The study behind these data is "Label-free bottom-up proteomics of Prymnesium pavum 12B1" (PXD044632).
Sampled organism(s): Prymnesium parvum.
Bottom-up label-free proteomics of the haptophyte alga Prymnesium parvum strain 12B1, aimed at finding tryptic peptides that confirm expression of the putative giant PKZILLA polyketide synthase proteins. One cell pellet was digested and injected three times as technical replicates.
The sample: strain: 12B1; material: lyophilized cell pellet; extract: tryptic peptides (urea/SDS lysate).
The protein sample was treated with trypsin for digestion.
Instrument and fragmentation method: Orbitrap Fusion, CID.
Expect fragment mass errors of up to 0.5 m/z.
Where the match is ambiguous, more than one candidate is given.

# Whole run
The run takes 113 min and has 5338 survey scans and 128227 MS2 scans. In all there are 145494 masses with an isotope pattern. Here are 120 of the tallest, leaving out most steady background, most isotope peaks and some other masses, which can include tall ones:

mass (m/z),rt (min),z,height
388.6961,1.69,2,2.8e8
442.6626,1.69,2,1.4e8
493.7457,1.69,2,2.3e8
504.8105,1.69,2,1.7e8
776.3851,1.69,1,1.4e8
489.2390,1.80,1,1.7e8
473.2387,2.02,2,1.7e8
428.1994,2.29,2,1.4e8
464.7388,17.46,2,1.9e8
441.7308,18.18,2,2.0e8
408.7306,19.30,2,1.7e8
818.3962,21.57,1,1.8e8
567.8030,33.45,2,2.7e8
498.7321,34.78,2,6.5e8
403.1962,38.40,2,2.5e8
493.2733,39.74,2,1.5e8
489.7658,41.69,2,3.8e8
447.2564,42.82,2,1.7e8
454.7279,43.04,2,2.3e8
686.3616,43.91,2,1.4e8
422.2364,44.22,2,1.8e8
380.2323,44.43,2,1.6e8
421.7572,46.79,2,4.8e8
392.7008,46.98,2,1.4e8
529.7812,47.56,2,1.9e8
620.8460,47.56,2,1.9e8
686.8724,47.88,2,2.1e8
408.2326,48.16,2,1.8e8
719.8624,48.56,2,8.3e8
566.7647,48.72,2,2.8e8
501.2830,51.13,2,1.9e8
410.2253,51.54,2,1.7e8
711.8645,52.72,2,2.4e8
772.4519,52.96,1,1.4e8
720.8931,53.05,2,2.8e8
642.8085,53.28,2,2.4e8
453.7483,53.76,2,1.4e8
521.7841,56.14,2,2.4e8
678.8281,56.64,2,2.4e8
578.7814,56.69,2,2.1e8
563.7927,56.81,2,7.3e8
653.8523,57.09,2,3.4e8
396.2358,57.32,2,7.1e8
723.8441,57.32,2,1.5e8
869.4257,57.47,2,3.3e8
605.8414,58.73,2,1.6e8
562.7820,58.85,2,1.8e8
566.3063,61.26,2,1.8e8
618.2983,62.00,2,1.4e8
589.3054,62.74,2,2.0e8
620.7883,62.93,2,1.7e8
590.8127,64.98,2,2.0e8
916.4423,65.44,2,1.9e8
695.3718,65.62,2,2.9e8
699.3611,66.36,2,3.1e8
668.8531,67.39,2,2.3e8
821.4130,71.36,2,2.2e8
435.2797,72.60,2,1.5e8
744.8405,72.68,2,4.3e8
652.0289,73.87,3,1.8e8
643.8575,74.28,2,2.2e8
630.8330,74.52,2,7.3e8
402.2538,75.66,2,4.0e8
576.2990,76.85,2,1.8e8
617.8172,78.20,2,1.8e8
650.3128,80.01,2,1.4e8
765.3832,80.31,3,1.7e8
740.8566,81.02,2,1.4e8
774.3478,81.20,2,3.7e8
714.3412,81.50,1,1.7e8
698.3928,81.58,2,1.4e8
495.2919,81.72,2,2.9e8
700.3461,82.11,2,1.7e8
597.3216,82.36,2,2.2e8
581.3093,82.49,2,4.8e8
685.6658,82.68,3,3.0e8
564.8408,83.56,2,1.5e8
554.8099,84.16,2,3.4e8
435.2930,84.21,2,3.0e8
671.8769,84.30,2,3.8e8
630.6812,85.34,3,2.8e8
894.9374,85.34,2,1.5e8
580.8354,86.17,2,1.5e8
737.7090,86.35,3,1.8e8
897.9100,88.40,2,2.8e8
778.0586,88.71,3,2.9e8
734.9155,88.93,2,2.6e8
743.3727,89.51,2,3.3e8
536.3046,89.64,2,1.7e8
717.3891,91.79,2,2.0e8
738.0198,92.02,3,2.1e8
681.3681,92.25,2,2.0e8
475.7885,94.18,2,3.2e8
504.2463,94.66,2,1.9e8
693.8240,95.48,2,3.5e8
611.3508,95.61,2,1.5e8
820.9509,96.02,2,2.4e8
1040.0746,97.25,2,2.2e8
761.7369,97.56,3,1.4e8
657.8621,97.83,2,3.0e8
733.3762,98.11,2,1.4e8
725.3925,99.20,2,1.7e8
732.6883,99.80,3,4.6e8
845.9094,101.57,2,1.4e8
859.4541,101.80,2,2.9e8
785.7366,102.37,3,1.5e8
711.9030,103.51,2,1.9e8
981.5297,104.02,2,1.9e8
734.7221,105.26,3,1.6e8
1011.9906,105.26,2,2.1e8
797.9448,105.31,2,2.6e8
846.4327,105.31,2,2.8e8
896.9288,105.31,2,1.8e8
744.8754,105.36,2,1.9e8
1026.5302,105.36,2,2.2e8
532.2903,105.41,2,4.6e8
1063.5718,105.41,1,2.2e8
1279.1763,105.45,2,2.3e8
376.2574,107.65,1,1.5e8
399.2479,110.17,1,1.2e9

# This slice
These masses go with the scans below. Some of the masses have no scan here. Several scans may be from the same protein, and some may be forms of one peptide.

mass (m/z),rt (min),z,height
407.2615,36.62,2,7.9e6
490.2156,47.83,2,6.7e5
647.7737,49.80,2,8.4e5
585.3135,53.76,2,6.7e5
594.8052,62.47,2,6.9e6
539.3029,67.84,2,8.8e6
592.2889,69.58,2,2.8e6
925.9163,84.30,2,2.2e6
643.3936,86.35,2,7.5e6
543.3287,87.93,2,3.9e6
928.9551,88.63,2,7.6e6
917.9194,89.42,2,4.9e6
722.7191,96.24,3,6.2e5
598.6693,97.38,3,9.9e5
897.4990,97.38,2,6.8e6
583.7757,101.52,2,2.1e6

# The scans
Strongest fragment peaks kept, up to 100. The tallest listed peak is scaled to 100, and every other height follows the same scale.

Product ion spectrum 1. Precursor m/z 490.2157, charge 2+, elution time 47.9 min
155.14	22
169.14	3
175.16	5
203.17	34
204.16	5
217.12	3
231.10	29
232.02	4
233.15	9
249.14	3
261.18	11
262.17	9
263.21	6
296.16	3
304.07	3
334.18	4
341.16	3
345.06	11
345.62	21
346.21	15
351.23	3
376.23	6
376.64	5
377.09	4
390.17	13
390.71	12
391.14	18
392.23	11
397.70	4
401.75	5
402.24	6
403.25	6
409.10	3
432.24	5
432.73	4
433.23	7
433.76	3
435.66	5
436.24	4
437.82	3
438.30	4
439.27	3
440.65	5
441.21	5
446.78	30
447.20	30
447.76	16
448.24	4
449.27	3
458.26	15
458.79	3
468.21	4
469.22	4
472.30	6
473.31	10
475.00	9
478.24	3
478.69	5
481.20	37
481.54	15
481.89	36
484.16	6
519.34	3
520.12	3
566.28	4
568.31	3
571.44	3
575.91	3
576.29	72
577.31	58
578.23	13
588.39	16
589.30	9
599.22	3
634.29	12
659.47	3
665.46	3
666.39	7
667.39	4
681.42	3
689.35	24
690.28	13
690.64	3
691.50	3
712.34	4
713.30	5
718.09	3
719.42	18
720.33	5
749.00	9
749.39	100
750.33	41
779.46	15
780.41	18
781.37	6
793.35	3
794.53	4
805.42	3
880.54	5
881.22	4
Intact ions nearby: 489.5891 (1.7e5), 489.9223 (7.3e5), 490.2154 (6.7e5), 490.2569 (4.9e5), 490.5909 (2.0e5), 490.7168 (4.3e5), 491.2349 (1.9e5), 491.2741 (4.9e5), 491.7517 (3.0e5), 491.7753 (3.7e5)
Fragment annotation:
175.16 y1
262.17 y2
391.14 y3
577.31 y4
634.29 y5
749.39 y6
231.10 b2
346.21 b3
805.42 b7
203.17 a2
481.20 precursor-H2O²⁺
578.23 y4 isotope
750.33 y6 isotope
Ranked matches:
1. VMDGWESR: 99%
Protein: Allantoicase domain-containing protein (AB1Y20_002903, A0AB34JAF7)

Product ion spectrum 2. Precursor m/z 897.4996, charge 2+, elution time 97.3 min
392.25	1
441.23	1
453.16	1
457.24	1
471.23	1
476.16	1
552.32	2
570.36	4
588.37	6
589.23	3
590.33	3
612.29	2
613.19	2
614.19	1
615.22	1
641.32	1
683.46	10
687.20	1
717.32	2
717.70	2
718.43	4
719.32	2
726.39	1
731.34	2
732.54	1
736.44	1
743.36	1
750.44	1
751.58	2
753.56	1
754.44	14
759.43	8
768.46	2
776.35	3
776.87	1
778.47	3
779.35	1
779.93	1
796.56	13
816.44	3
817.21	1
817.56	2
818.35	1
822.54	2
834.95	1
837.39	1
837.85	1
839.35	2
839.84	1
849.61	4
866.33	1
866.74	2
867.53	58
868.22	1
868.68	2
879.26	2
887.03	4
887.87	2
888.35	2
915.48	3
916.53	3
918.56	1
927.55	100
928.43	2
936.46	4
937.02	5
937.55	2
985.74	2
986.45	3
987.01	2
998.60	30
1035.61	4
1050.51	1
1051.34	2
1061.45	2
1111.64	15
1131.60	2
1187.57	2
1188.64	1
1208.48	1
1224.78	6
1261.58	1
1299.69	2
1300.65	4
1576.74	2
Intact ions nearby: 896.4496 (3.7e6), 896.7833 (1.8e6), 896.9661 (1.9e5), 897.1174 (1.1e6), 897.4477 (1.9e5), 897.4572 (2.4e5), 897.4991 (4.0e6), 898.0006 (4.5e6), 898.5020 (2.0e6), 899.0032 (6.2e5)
Fragment annotation:
759.43 y9
927.55 y11
998.60 y12
1111.64 y13
1224.78 y14
613.19 y14²⁺
570.36 b5
683.46 b6
796.56 b7
867.53 b8
1035.61 b10
778.47 b7-H2O
849.61 b8-H2O
779.35 b7-H2O isotope
928.43 y11 isotope
Ranked matches:
1. EILDVILAPAPSGGSGVAK: 90%
Protein: NAD(P) transhydrogenase, mitochondrial (AB1Y20_001722, A0AB34K939)

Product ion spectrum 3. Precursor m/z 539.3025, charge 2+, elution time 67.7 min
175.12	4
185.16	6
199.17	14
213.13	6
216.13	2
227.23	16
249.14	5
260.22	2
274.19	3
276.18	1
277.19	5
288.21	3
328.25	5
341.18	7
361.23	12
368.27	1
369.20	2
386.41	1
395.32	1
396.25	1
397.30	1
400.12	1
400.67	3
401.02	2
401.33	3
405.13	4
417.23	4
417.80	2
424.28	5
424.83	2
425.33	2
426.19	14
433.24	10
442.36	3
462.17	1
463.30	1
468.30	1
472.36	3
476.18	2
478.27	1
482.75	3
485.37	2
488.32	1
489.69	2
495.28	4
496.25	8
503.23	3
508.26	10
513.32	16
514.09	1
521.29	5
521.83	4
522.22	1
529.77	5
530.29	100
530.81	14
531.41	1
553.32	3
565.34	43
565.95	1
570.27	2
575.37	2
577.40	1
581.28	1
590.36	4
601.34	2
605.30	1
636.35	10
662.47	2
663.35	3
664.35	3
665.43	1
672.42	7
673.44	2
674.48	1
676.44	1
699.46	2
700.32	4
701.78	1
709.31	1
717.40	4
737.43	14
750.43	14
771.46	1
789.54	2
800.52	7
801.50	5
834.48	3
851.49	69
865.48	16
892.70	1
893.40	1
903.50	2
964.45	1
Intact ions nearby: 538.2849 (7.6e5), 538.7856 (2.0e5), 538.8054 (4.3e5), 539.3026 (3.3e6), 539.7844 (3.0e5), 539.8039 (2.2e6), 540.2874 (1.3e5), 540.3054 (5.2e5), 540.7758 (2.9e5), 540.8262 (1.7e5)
Fragment annotation:
175.12 y1
274.19 y2
361.23 y3
508.26 y4
565.34 y5
636.35 y6
750.43 y7
851.49 y8
426.19 y8²⁺
482.75 y9²⁺
227.23 b2
328.25 b3
442.36 b4
513.32 b5
717.40 b7
903.50 b9
834.48 y8-NH3
424.28 b4-H2O
495.28 b5-H2O
496.25 b5-NH3
553.32 b6-NH3
700.32 b7-NH3
199.17 a2
485.37 a5
530.29 precursor-H2O²⁺
Ranked matches:
1. LLTNAGFSVR: 99%
Protein: NAD(P) transhydrogenase, mitochondrial (AB1Y20_001722, A0AB34K939)

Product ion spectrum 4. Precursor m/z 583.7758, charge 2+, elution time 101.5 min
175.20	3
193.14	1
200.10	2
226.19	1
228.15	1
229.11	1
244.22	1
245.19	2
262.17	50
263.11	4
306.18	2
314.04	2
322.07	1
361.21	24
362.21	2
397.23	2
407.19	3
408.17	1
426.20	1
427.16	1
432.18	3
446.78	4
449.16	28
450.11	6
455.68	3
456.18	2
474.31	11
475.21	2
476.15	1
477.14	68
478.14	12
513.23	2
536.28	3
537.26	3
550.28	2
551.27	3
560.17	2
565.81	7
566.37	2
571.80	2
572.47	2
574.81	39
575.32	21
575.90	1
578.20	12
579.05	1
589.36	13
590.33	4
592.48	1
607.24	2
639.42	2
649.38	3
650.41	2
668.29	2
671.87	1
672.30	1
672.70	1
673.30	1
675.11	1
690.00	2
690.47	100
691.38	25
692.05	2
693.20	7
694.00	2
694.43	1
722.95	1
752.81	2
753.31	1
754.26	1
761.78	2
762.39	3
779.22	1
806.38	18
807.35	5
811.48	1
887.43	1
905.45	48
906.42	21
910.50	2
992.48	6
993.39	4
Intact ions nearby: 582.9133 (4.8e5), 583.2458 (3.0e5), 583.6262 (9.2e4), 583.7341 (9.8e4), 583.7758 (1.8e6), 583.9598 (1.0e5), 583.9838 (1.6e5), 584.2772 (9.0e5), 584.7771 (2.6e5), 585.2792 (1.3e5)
Fragment annotation:
175.20 y1
262.17 y2
361.21 y3
474.31 y4
589.36 y5
690.47 y6
910.50 y8
455.68 y8²⁺
314.04 b3
477.14 b4
578.20 b5
693.20 b6
806.38 b7
905.45 b8
992.48 b9
446.78 y8-H2O²⁺
560.17 b5-H2O
449.16 a4
550.28 a5
574.81 precursor-H2O²⁺
362.21 y3 isotope
475.21 y4 isotope
478.14 b4 isotope
579.05 b5 isotope
590.33 y5 isotope
691.38 y6 isotope
694.00 b6 isotope
807.35 b7 isotope
906.42 b8 isotope
993.39 b9 isotope
Ranked matches:
1. C(pyrocam)IGYTDLVSR: 70%
2. none of these: 30%
Protein: NAD(P) transhydrogenase, mitochondrial (AB1Y20_001722, A0AB34K939), if the peptide is right

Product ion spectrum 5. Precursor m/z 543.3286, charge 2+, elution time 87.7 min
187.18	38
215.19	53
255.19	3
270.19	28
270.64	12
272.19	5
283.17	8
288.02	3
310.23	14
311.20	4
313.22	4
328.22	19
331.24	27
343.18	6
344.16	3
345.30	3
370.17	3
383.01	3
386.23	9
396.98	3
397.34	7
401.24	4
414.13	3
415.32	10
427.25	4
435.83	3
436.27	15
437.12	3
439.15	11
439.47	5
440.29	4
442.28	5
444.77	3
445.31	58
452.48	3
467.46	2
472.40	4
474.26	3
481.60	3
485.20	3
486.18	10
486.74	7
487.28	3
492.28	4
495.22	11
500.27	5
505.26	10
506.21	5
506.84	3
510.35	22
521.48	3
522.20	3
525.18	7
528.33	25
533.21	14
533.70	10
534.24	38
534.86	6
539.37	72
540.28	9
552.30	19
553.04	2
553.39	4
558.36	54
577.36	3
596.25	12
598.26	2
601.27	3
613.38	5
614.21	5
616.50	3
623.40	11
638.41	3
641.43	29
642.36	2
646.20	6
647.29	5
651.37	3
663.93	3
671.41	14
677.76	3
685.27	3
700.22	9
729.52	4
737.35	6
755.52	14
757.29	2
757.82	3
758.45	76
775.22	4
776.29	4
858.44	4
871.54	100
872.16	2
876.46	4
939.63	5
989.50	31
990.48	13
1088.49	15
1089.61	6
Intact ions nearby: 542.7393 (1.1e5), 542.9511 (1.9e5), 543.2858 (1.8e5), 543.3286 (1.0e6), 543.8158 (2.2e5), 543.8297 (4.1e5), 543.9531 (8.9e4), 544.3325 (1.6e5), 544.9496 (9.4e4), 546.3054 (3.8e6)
Fragment annotation:
331.24 y3
445.31 y4
558.36 y5
671.41 y6
758.45 y7
871.54 y8
436.27 y8²⁺
215.19 b2
328.22 b3
415.32 b4
528.33 b5
641.43 b6
755.52 b7
939.63 b9
313.22 y3-H2O
270.64 y5-H2O²⁺
310.23 b3-H2O
397.34 b4-H2O
510.35 b5-H2O
623.40 b6-H2O
187.18 a2
534.24 precursor-H2O²⁺
642.36 b6 isotope
Ranked matches:
1. TLISLLNPSK: 99%
Protein: NAD(P) transhydrogenase, mitochondrial (AB1Y20_001722, A0AB34K939)

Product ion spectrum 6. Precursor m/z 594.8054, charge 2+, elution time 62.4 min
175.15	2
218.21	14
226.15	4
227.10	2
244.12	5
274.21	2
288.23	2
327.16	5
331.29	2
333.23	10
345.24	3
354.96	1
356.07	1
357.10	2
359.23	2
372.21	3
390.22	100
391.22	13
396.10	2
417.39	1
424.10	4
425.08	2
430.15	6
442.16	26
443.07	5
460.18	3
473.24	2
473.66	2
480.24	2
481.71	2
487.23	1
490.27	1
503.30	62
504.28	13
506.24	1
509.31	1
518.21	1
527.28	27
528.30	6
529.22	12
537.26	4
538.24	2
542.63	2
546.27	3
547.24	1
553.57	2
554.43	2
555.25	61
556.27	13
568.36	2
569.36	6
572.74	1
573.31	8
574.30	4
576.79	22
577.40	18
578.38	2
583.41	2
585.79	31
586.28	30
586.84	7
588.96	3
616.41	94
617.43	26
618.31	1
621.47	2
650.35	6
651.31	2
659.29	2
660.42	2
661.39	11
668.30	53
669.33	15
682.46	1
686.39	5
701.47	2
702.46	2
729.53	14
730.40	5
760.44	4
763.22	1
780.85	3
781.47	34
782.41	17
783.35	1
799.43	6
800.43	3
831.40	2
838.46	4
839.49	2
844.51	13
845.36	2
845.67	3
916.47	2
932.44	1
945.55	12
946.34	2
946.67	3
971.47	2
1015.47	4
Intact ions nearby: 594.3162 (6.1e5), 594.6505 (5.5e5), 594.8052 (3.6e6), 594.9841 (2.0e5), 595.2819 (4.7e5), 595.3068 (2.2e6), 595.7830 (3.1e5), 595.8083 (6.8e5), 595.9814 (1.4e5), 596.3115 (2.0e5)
Fragment annotation:
218.21 y2
333.23 y3
390.22 y4
503.30 y5
616.41 y6
729.53 y7
844.51 y8
945.55 y9
244.12 b2
345.24 b3
460.18 b4
573.31 b5
686.39 b6
799.43 b7
971.47 b9
372.21 y4-H2O
226.15 b2-H2O
327.16 b3-H2O
442.16 b4-H2O
555.25 b5-H2O
668.30 b6-H2O
781.47 b7-H2O
838.46 b8-H2O
585.79 precursor-H2O²⁺
391.22 y4 isotope
443.07 b4-H2O isotope
504.28 y5 isotope
617.43 y6 isotope
730.40 y7 isotope
800.43 b7 isotope
845.36 y8 isotope
Ranked matches:
1. ENTDILLGDAK: 99%
Protein: NAD(P) transhydrogenase, mitochondrial (AB1Y20_001722, A0AB34K939)

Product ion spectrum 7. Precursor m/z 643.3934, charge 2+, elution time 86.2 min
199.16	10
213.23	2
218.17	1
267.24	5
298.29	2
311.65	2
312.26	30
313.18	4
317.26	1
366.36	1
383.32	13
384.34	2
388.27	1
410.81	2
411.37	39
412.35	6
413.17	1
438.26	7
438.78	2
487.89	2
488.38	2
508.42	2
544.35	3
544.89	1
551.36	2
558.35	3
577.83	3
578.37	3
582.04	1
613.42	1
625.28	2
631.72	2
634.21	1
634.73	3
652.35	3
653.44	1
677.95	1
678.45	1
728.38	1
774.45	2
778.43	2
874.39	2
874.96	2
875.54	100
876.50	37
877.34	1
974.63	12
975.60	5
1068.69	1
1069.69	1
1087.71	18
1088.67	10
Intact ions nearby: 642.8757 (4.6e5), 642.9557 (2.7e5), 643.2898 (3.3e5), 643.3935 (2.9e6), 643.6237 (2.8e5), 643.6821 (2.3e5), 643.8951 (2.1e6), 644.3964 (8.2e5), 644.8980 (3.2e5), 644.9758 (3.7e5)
Fragment annotation:
218.17 y2
317.26 y3
388.27 y4
558.35 y6
778.43 y8
875.54 y9
438.26 y9²⁺
974.63 y10
487.89 y10²⁺
1087.71 y11
544.35 y11²⁺
199.16 b2
312.26 b3
411.37 b4
1068.69 b11
383.32 a4
412.35 b4 isotope
876.50 y9 isotope
975.60 y10 isotope
1088.67 y11 isotope
Ranked matches:
1. VVIVPGYGLAVAK: 99%
Protein: NAD(P) transhydrogenase, mitochondrial (AB1Y20_001722, A0AB34K939)

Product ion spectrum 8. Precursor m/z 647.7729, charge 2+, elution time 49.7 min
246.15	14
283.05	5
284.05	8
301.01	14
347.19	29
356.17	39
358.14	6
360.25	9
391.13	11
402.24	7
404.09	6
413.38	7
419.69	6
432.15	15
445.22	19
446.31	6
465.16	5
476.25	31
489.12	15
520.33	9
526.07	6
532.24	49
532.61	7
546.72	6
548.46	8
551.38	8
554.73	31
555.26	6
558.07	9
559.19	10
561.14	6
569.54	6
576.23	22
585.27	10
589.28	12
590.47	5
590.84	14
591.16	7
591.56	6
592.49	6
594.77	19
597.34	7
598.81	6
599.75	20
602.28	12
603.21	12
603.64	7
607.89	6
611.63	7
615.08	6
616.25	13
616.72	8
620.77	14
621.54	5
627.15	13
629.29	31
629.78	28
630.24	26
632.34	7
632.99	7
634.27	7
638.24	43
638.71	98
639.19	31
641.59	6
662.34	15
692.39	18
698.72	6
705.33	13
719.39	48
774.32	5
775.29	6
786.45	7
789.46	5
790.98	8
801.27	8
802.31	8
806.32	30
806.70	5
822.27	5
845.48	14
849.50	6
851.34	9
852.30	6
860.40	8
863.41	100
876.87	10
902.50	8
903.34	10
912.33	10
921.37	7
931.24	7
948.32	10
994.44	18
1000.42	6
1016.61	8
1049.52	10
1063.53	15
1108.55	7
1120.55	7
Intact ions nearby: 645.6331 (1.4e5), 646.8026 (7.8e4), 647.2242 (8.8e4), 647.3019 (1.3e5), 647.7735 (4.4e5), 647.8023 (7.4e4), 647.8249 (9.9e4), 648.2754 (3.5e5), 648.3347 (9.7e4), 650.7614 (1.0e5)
Fragment annotation:
246.15 y2
347.19 y3
476.25 y4
662.34 y5
719.39 y6
360.25 y6²⁺
806.32 y7
863.41 y8
994.44 y9
1108.55 y10
554.73 y10²⁺
301.01 b3
432.15 b4
489.12 b5
576.23 b6
948.32 b9
1049.52 b10
1120.55 b11
283.05 b3-H2O
284.05 b3-NH3
559.19 b6-NH3
616.25 b7-NH3
801.27 b8-H2O
931.24 b9-NH3
638.71 precursor-H2O²⁺
Ranked matches:
1. GENMGSGWETAR: 99%
Protein: Allantoicase domain-containing protein (AB1Y20_002903, A0AB34JAF7)

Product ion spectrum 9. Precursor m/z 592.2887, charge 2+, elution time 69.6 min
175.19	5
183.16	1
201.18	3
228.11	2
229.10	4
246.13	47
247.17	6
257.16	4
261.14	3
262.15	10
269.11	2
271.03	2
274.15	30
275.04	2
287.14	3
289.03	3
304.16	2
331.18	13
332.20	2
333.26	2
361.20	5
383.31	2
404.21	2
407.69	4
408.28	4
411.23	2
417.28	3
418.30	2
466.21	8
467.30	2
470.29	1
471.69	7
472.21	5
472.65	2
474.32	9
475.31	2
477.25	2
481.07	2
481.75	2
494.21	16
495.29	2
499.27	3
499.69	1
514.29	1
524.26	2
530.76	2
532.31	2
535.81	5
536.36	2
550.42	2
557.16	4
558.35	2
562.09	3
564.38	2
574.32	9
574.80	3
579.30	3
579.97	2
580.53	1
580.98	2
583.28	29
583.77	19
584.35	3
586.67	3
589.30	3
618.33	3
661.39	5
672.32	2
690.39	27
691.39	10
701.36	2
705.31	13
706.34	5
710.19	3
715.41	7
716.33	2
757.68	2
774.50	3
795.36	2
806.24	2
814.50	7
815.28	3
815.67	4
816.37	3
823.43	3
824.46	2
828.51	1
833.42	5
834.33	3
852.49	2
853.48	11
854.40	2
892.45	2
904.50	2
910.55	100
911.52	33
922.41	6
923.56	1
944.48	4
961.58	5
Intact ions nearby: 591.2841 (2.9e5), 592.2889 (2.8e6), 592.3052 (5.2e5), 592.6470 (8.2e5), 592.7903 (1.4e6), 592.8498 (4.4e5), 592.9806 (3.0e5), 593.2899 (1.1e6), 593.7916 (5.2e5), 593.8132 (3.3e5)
Fragment annotation:
175.19 y1
262.15 y2
361.20 y3
474.32 y4
589.30 y5
690.39 y6
853.48 y7
910.55 y8
274.15 b2
331.18 b3
494.21 b4
823.43 b7
922.41 b8
672.32 y6-H2O
892.45 y8-H2O
246.13 a2
466.21 a4
583.28 precursor-H2O²⁺
475.31 y4 isotope
495.29 b4 isotope
691.39 y6 isotope
854.40 y7 isotope
911.52 y8 isotope
923.56 b8 isotope
Ranked matches:
1. C(cam)IGYTDLVSR: 99%
Protein: NAD(P) transhydrogenase, mitochondrial (AB1Y20_001722, A0AB34K939)

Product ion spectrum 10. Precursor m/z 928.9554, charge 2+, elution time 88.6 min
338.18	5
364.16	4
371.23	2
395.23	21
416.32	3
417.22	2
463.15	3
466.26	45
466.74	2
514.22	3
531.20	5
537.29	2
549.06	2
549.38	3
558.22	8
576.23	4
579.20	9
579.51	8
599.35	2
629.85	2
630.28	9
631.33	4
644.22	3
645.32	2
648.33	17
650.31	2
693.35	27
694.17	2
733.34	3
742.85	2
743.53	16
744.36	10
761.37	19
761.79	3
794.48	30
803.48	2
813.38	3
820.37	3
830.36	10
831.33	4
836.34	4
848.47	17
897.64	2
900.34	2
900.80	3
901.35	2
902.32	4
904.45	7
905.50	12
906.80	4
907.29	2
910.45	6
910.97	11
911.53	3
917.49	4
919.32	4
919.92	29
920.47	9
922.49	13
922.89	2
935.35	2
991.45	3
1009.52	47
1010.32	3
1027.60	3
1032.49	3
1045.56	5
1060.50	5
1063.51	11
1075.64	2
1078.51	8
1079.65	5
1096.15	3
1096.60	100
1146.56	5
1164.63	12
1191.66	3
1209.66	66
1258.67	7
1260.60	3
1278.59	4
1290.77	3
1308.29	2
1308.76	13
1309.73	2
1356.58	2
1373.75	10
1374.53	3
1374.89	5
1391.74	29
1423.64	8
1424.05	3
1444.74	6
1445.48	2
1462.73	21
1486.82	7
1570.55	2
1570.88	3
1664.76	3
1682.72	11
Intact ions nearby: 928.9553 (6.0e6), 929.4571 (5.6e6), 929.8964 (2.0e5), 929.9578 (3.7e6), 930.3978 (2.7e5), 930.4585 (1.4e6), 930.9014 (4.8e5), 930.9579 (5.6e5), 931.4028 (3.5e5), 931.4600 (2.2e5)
Fragment annotation:
338.18 y2
395.23 y3
466.26 y4
579.20 y5
693.35 y6
794.48 y7
922.49 y8
1009.52 y9
1096.60 y10
1209.66 y11
1308.76 y12
1423.64 y13
1570.88 y14
648.33 b6
761.37 b7
848.47 b8
1063.51 b10
1164.63 b11
1278.59 b12
1391.74 b13
1462.73 b14
1682.72 b16
904.45 y8-H2O
905.50 y8-NH3
991.45 y9-H2O
1078.51 y10-H2O
1191.66 y11-H2O
1290.77 y12-H2O
416.32 b4-H2O
531.20 b5-H2O
630.28 b6-H2O
743.53 b7-H2O
830.36 b8-H2O
917.49 b9-H2O
1045.56 b10-H2O
1146.56 b11-H2O
1260.60 b12-H2O
1373.75 b13-H2O
1444.74 b14-H2O
1664.76 b16-H2O
733.34 a7
919.92 precursor-H2O²⁺
694.17 y6 isotope
1079.65 y10-H2O isotope
1309.73 y12 isotope
Ranked matches:
1. GQTFDVLSSQTNIAGYR: 99%
Protein: NAD(P) transhydrogenase, mitochondrial (AB1Y20_001722, A0AB34K939)

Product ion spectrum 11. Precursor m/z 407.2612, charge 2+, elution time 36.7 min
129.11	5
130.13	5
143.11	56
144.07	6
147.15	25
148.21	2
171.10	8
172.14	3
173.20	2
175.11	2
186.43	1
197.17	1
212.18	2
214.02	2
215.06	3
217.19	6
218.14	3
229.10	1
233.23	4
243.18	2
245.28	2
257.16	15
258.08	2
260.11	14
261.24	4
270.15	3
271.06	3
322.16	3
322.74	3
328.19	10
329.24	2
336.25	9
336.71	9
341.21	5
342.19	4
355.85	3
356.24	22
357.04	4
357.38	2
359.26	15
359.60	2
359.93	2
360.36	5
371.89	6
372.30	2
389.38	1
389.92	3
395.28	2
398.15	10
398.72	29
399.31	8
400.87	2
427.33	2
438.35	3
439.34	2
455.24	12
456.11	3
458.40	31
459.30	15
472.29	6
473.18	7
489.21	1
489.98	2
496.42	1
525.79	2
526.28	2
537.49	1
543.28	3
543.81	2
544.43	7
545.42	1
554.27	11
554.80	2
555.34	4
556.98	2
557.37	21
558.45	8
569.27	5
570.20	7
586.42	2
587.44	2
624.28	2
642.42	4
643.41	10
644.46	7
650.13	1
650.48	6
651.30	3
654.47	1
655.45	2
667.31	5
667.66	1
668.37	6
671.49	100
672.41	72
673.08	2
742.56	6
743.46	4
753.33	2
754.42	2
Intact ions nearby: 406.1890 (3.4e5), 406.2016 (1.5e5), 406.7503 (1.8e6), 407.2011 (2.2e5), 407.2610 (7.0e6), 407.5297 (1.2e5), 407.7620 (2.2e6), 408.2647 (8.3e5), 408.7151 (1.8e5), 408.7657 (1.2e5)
Fragment annotation:
147.15 y1
260.11 y2
359.26 y3
458.40 y4
557.37 y5
671.49 y6
336.25 y6²⁺
742.56 y7
143.11 b2
257.16 b3
356.24 b4
455.24 b5
554.27 b6
129.11 y1-H2O
130.13 y1-NH3
438.35 b5-NH3
650.48 b7-NH3
328.19 a4
398.15 precursor-H2O²⁺
357.04 b4 isotope
456.11 b5 isotope
558.45 y5 isotope
651.30 b7-NH3 isotope
Ranked matches:
1. AANVVVLK: 99%
Protein: NAD(P) transhydrogenase, mitochondrial (AB1Y20_001722, A0AB34K939)

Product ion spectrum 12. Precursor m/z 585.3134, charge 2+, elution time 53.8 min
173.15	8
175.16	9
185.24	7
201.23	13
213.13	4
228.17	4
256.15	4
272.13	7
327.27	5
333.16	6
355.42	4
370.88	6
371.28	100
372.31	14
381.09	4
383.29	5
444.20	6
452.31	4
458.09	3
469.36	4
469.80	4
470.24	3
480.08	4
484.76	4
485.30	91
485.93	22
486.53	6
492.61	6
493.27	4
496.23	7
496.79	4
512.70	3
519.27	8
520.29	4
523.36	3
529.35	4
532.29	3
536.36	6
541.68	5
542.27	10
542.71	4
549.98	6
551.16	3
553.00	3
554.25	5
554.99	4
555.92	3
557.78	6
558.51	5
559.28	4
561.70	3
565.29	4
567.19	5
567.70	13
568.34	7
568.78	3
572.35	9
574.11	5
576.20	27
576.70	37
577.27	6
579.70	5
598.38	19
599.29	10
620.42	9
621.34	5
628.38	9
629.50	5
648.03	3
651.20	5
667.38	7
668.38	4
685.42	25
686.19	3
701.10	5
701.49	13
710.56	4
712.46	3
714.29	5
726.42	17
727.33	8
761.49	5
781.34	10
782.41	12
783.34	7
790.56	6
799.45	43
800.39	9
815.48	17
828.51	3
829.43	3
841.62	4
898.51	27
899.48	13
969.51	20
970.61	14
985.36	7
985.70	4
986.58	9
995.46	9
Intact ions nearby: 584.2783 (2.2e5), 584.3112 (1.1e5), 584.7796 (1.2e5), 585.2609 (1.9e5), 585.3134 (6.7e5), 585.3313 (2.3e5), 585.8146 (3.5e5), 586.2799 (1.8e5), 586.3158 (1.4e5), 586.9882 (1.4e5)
Fragment annotation:
175.16 y1
371.28 y3
485.30 y4
598.38 y5
726.42 y6
898.51 y8
969.51 y9
201.23 b2
272.13 b3
444.20 b5
572.35 b6
685.42 b7
799.45 b8
995.46 b10
554.25 b6-H2O
667.38 b7-H2O
781.34 b8-H2O
782.41 b8-NH3
173.15 a2
576.70 precursor-H2O²⁺
372.31 y3 isotope
727.33 y6 isotope
783.34 b8-NH3 isotope
800.39 b8 isotope
899.48 y8 isotope
970.61 y9 isotope
Ranked matches:
1. SLAGDQLNPVR: 99%
Protein: Fe2OG dioxygenase domain-containing protein (AB1Y20_004950, A0AB34J4J4)

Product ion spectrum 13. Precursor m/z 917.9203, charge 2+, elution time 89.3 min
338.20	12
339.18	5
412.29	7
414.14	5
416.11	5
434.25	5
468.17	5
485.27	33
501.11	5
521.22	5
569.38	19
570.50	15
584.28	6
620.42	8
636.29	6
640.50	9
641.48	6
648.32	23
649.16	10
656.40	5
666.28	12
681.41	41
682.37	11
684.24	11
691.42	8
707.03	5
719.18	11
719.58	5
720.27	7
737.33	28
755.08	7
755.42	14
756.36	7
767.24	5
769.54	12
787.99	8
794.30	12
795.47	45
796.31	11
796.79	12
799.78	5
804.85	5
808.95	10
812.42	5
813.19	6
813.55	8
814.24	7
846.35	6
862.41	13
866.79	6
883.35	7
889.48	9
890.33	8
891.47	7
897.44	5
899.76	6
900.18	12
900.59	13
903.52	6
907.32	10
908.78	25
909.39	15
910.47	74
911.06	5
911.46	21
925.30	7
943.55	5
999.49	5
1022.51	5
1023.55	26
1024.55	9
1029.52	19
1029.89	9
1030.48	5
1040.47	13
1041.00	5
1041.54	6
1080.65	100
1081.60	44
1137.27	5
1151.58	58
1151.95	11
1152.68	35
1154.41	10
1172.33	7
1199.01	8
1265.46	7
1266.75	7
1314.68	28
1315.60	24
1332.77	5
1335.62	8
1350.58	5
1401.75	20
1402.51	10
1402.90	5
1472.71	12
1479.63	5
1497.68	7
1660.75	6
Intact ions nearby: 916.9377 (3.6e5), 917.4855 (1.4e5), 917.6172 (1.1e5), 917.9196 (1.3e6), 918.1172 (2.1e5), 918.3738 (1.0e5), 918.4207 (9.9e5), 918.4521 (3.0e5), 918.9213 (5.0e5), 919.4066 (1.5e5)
Fragment annotation:
338.20 y2
485.27 y3
584.28 y4
681.41 y5
795.47 y6
910.47 y7
1023.55 y8
1080.65 y9
1151.58 y10
1314.68 y11
1401.75 y12
1472.71 y13
808.95 y15²⁺
434.25 b5
521.22 b6
684.24 b7
755.42 b8
812.42 b9
925.30 b10
1040.47 b11
1154.41 b12
1350.58 b14
1497.68 b15
1660.75 b16
468.17 y3-NH3
416.11 b5-H2O
666.28 b7-H2O
737.33 b8-H2O
794.30 b9-H2O
1022.51 b11-H2O
1479.63 b15-H2O
656.40 a7
897.44 a10
908.78 precursor-H2O²⁺
682.37 y5 isotope
756.36 b8 isotope
796.31 y6 isotope
1024.55 y8 isotope
1081.60 y9 isotope
1315.60 y11 isotope
Ranked matches:
1. SMGSASYAGIDNPVFYR: 99%
Protein: NAD(P) transhydrogenase, mitochondrial (AB1Y20_001722, A0AB34K939)

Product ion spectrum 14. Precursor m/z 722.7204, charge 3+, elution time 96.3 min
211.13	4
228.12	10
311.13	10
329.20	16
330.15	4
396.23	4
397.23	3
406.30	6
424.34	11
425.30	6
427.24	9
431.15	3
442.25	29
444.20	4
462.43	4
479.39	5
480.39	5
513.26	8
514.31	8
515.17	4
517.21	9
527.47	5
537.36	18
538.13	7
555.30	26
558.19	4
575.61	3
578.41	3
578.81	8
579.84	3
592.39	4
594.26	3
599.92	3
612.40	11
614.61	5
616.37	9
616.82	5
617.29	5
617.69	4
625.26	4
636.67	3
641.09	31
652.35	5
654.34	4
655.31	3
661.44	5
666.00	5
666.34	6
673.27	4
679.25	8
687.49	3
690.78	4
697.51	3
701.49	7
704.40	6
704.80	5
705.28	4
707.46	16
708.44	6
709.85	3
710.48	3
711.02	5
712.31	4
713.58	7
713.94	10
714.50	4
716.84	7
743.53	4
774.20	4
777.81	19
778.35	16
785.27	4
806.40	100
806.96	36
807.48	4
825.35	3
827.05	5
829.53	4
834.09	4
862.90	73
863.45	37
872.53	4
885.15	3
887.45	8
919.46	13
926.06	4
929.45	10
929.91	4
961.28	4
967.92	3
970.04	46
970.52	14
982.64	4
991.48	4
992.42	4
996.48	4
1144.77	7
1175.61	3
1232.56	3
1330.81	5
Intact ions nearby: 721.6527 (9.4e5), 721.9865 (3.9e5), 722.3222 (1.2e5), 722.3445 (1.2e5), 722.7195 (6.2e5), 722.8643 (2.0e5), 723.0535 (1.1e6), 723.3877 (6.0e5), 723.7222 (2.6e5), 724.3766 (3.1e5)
Fragment annotation:
743.53 y6
872.53 y7
929.45 y8
777.81 y13²⁺
806.40 y14²⁺
862.90 y15²⁺
919.46 y16²⁺
970.04 y17²⁺
228.12 b2
329.20 b3
442.25 b4
555.30 b5
612.40 b6
996.48 b18²⁺
641.09 y17-H2O³⁺
211.13 b2-NH3
311.13 b3-H2O
424.34 b4-H2O
537.36 b5-H2O
707.46 b7-H2O
513.26 y13-H2O³⁺ or y13-NH3³⁺
Ranked matches:
1. INTLLGLPYDHGEELQVVR: 99%
Protein: Fe2OG dioxygenase domain-containing protein (AB1Y20_004950, A0AB34J4J4)

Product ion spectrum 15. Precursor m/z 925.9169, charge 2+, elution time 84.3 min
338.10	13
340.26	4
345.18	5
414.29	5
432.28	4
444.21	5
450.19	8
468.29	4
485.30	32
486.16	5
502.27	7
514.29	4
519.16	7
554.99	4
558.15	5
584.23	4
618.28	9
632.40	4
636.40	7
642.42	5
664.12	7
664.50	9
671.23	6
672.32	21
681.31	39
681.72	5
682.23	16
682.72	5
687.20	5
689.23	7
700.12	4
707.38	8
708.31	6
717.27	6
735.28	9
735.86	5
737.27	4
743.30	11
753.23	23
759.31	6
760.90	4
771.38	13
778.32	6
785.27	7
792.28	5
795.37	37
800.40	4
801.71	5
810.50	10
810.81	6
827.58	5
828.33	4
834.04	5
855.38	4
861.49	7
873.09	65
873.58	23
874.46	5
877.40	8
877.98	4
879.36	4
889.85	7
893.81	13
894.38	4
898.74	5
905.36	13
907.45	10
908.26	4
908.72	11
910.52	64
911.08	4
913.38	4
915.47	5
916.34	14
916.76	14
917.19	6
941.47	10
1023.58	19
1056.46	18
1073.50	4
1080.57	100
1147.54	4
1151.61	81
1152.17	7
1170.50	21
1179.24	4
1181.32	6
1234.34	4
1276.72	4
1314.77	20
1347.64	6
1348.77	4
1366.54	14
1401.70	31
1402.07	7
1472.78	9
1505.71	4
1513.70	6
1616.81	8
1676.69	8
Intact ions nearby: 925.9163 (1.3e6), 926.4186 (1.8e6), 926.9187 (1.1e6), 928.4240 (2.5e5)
Compared with scan 13, the neutral mass is about 15.99 Da heavier. The peaks in common include scan 13's y6, y7, y8, y9, y10, y11, y12 and y13. Shifted by that mass: scan 13's b5 to 450.19, b8 to 771.38, b9 to 828.33, b10 to 941.47, b11 to 1056.46.
Fragment annotation:
338.10 y2
485.30 y3
584.23 y4
681.31 y5
795.37 y6
910.52 y7
1023.58 y8
1080.57 y9
1151.61 y10
1314.77 y11
1401.70 y12
1472.78 y13
1616.81 y15
450.19 b5
771.38 b8
828.33 b9
941.47 b10
1056.46 b11
1170.50 b12
1366.54 b14
1513.70 b15
1676.69 b16
468.29 y3-NH3
778.32 y6-NH3
873.58 y16-H2O²⁺
432.28 b5-H2O
519.16 b6-H2O
753.23 b8-H2O
672.32 a7
743.30 a8
916.76 precursor-H2O²⁺
486.16 y3 isotope
Ranked matches:
1. SM(ox)GSASYAGIDNPVFYR: 99%
Protein: NAD(P) transhydrogenase, mitochondrial (AB1Y20_001722, A0AB34K939)

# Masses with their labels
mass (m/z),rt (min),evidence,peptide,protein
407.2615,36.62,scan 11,AANVVVLK,"NAD(P) transhydrogenase, mitochondrial (A0AB34K939)"
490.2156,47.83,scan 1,VMDGWESR,Allantoicase domain-containing protein (A0AB34JAF7)
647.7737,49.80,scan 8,GENMGSGWETAR,Allantoicase domain-containing protein (A0AB34JAF7)
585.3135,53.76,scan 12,SLAGDQLNPVR,Fe2OG dioxygenase domain-containing protein (A0AB34J4J4)
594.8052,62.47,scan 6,ENTDILLGDAK,"NAD(P) transhydrogenase, mitochondrial (A0AB34K939)"
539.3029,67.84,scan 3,LLTNAGFSVR,"NAD(P) transhydrogenase, mitochondrial (A0AB34K939)"
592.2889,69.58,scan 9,C(cam)IGYTDLVSR,"NAD(P) transhydrogenase, mitochondrial (A0AB34K939)"
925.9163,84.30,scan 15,SM(ox)GSASYAGIDNPVFYR,"NAD(P) transhydrogenase, mitochondrial (A0AB34K939)"
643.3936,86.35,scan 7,VVIVPGYGLAVAK,"NAD(P) transhydrogenase, mitochondrial (A0AB34K939)"
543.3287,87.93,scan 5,TLISLLNPSK,"NAD(P) transhydrogenase, mitochondrial (A0AB34K939)"
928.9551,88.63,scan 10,GQTFDVLSSQTNIAGYR,"NAD(P) transhydrogenase, mitochondrial (A0AB34K939)"
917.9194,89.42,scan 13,SMGSASYAGIDNPVFYR,"NAD(P) transhydrogenase, mitochondrial (A0AB34K939)"
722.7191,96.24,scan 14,INTLLGLPYDHGEELQVVR,Fe2OG dioxygenase domain-containing protein (A0AB34J4J4)
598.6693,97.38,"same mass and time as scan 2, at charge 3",EILDVILAPAPSGGSGVAK,"NAD(P) transhydrogenase, mitochondrial (A0AB34K939)"
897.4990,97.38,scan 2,EILDVILAPAPSGGSGVAK,"NAD(P) transhydrogenase, mitochondrial (A0AB34K939)"
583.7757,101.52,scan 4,C(pyrocam)IGYTDLVSR (uncertain),"NAD(P) transhydrogenase, mitochondrial (A0AB34K939), if the peptide is right"

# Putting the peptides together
- Scans 1 and 8: 2 peptides of Allantoicase domain-containing protein (AB1Y20_002903, A0AB34JAF7). These scans cover residues 100-107 and 307-318 of its 457 residues.
- Scans 2, 3, 5, 6, 7, 9, 10, 11, 13 and 15: 9 peptides of NAD(P) transhydrogenase, mitochondrial (AB1Y20_001722, A0AB34K939). These scans cover residues 102-111, 165-174, 202-218, 387-396, 894-912, 935-947, 1043-1050 and 1052-1079 of its 1094 residues. Scan 4 may belong here too.
- Scans 12 and 14: 2 peptides of Fe2OG dioxygenase domain-containing protein (AB1Y20_004950, A0AB34J4J4). These scans cover residues 159-169 and 194-212 of its 367 residues.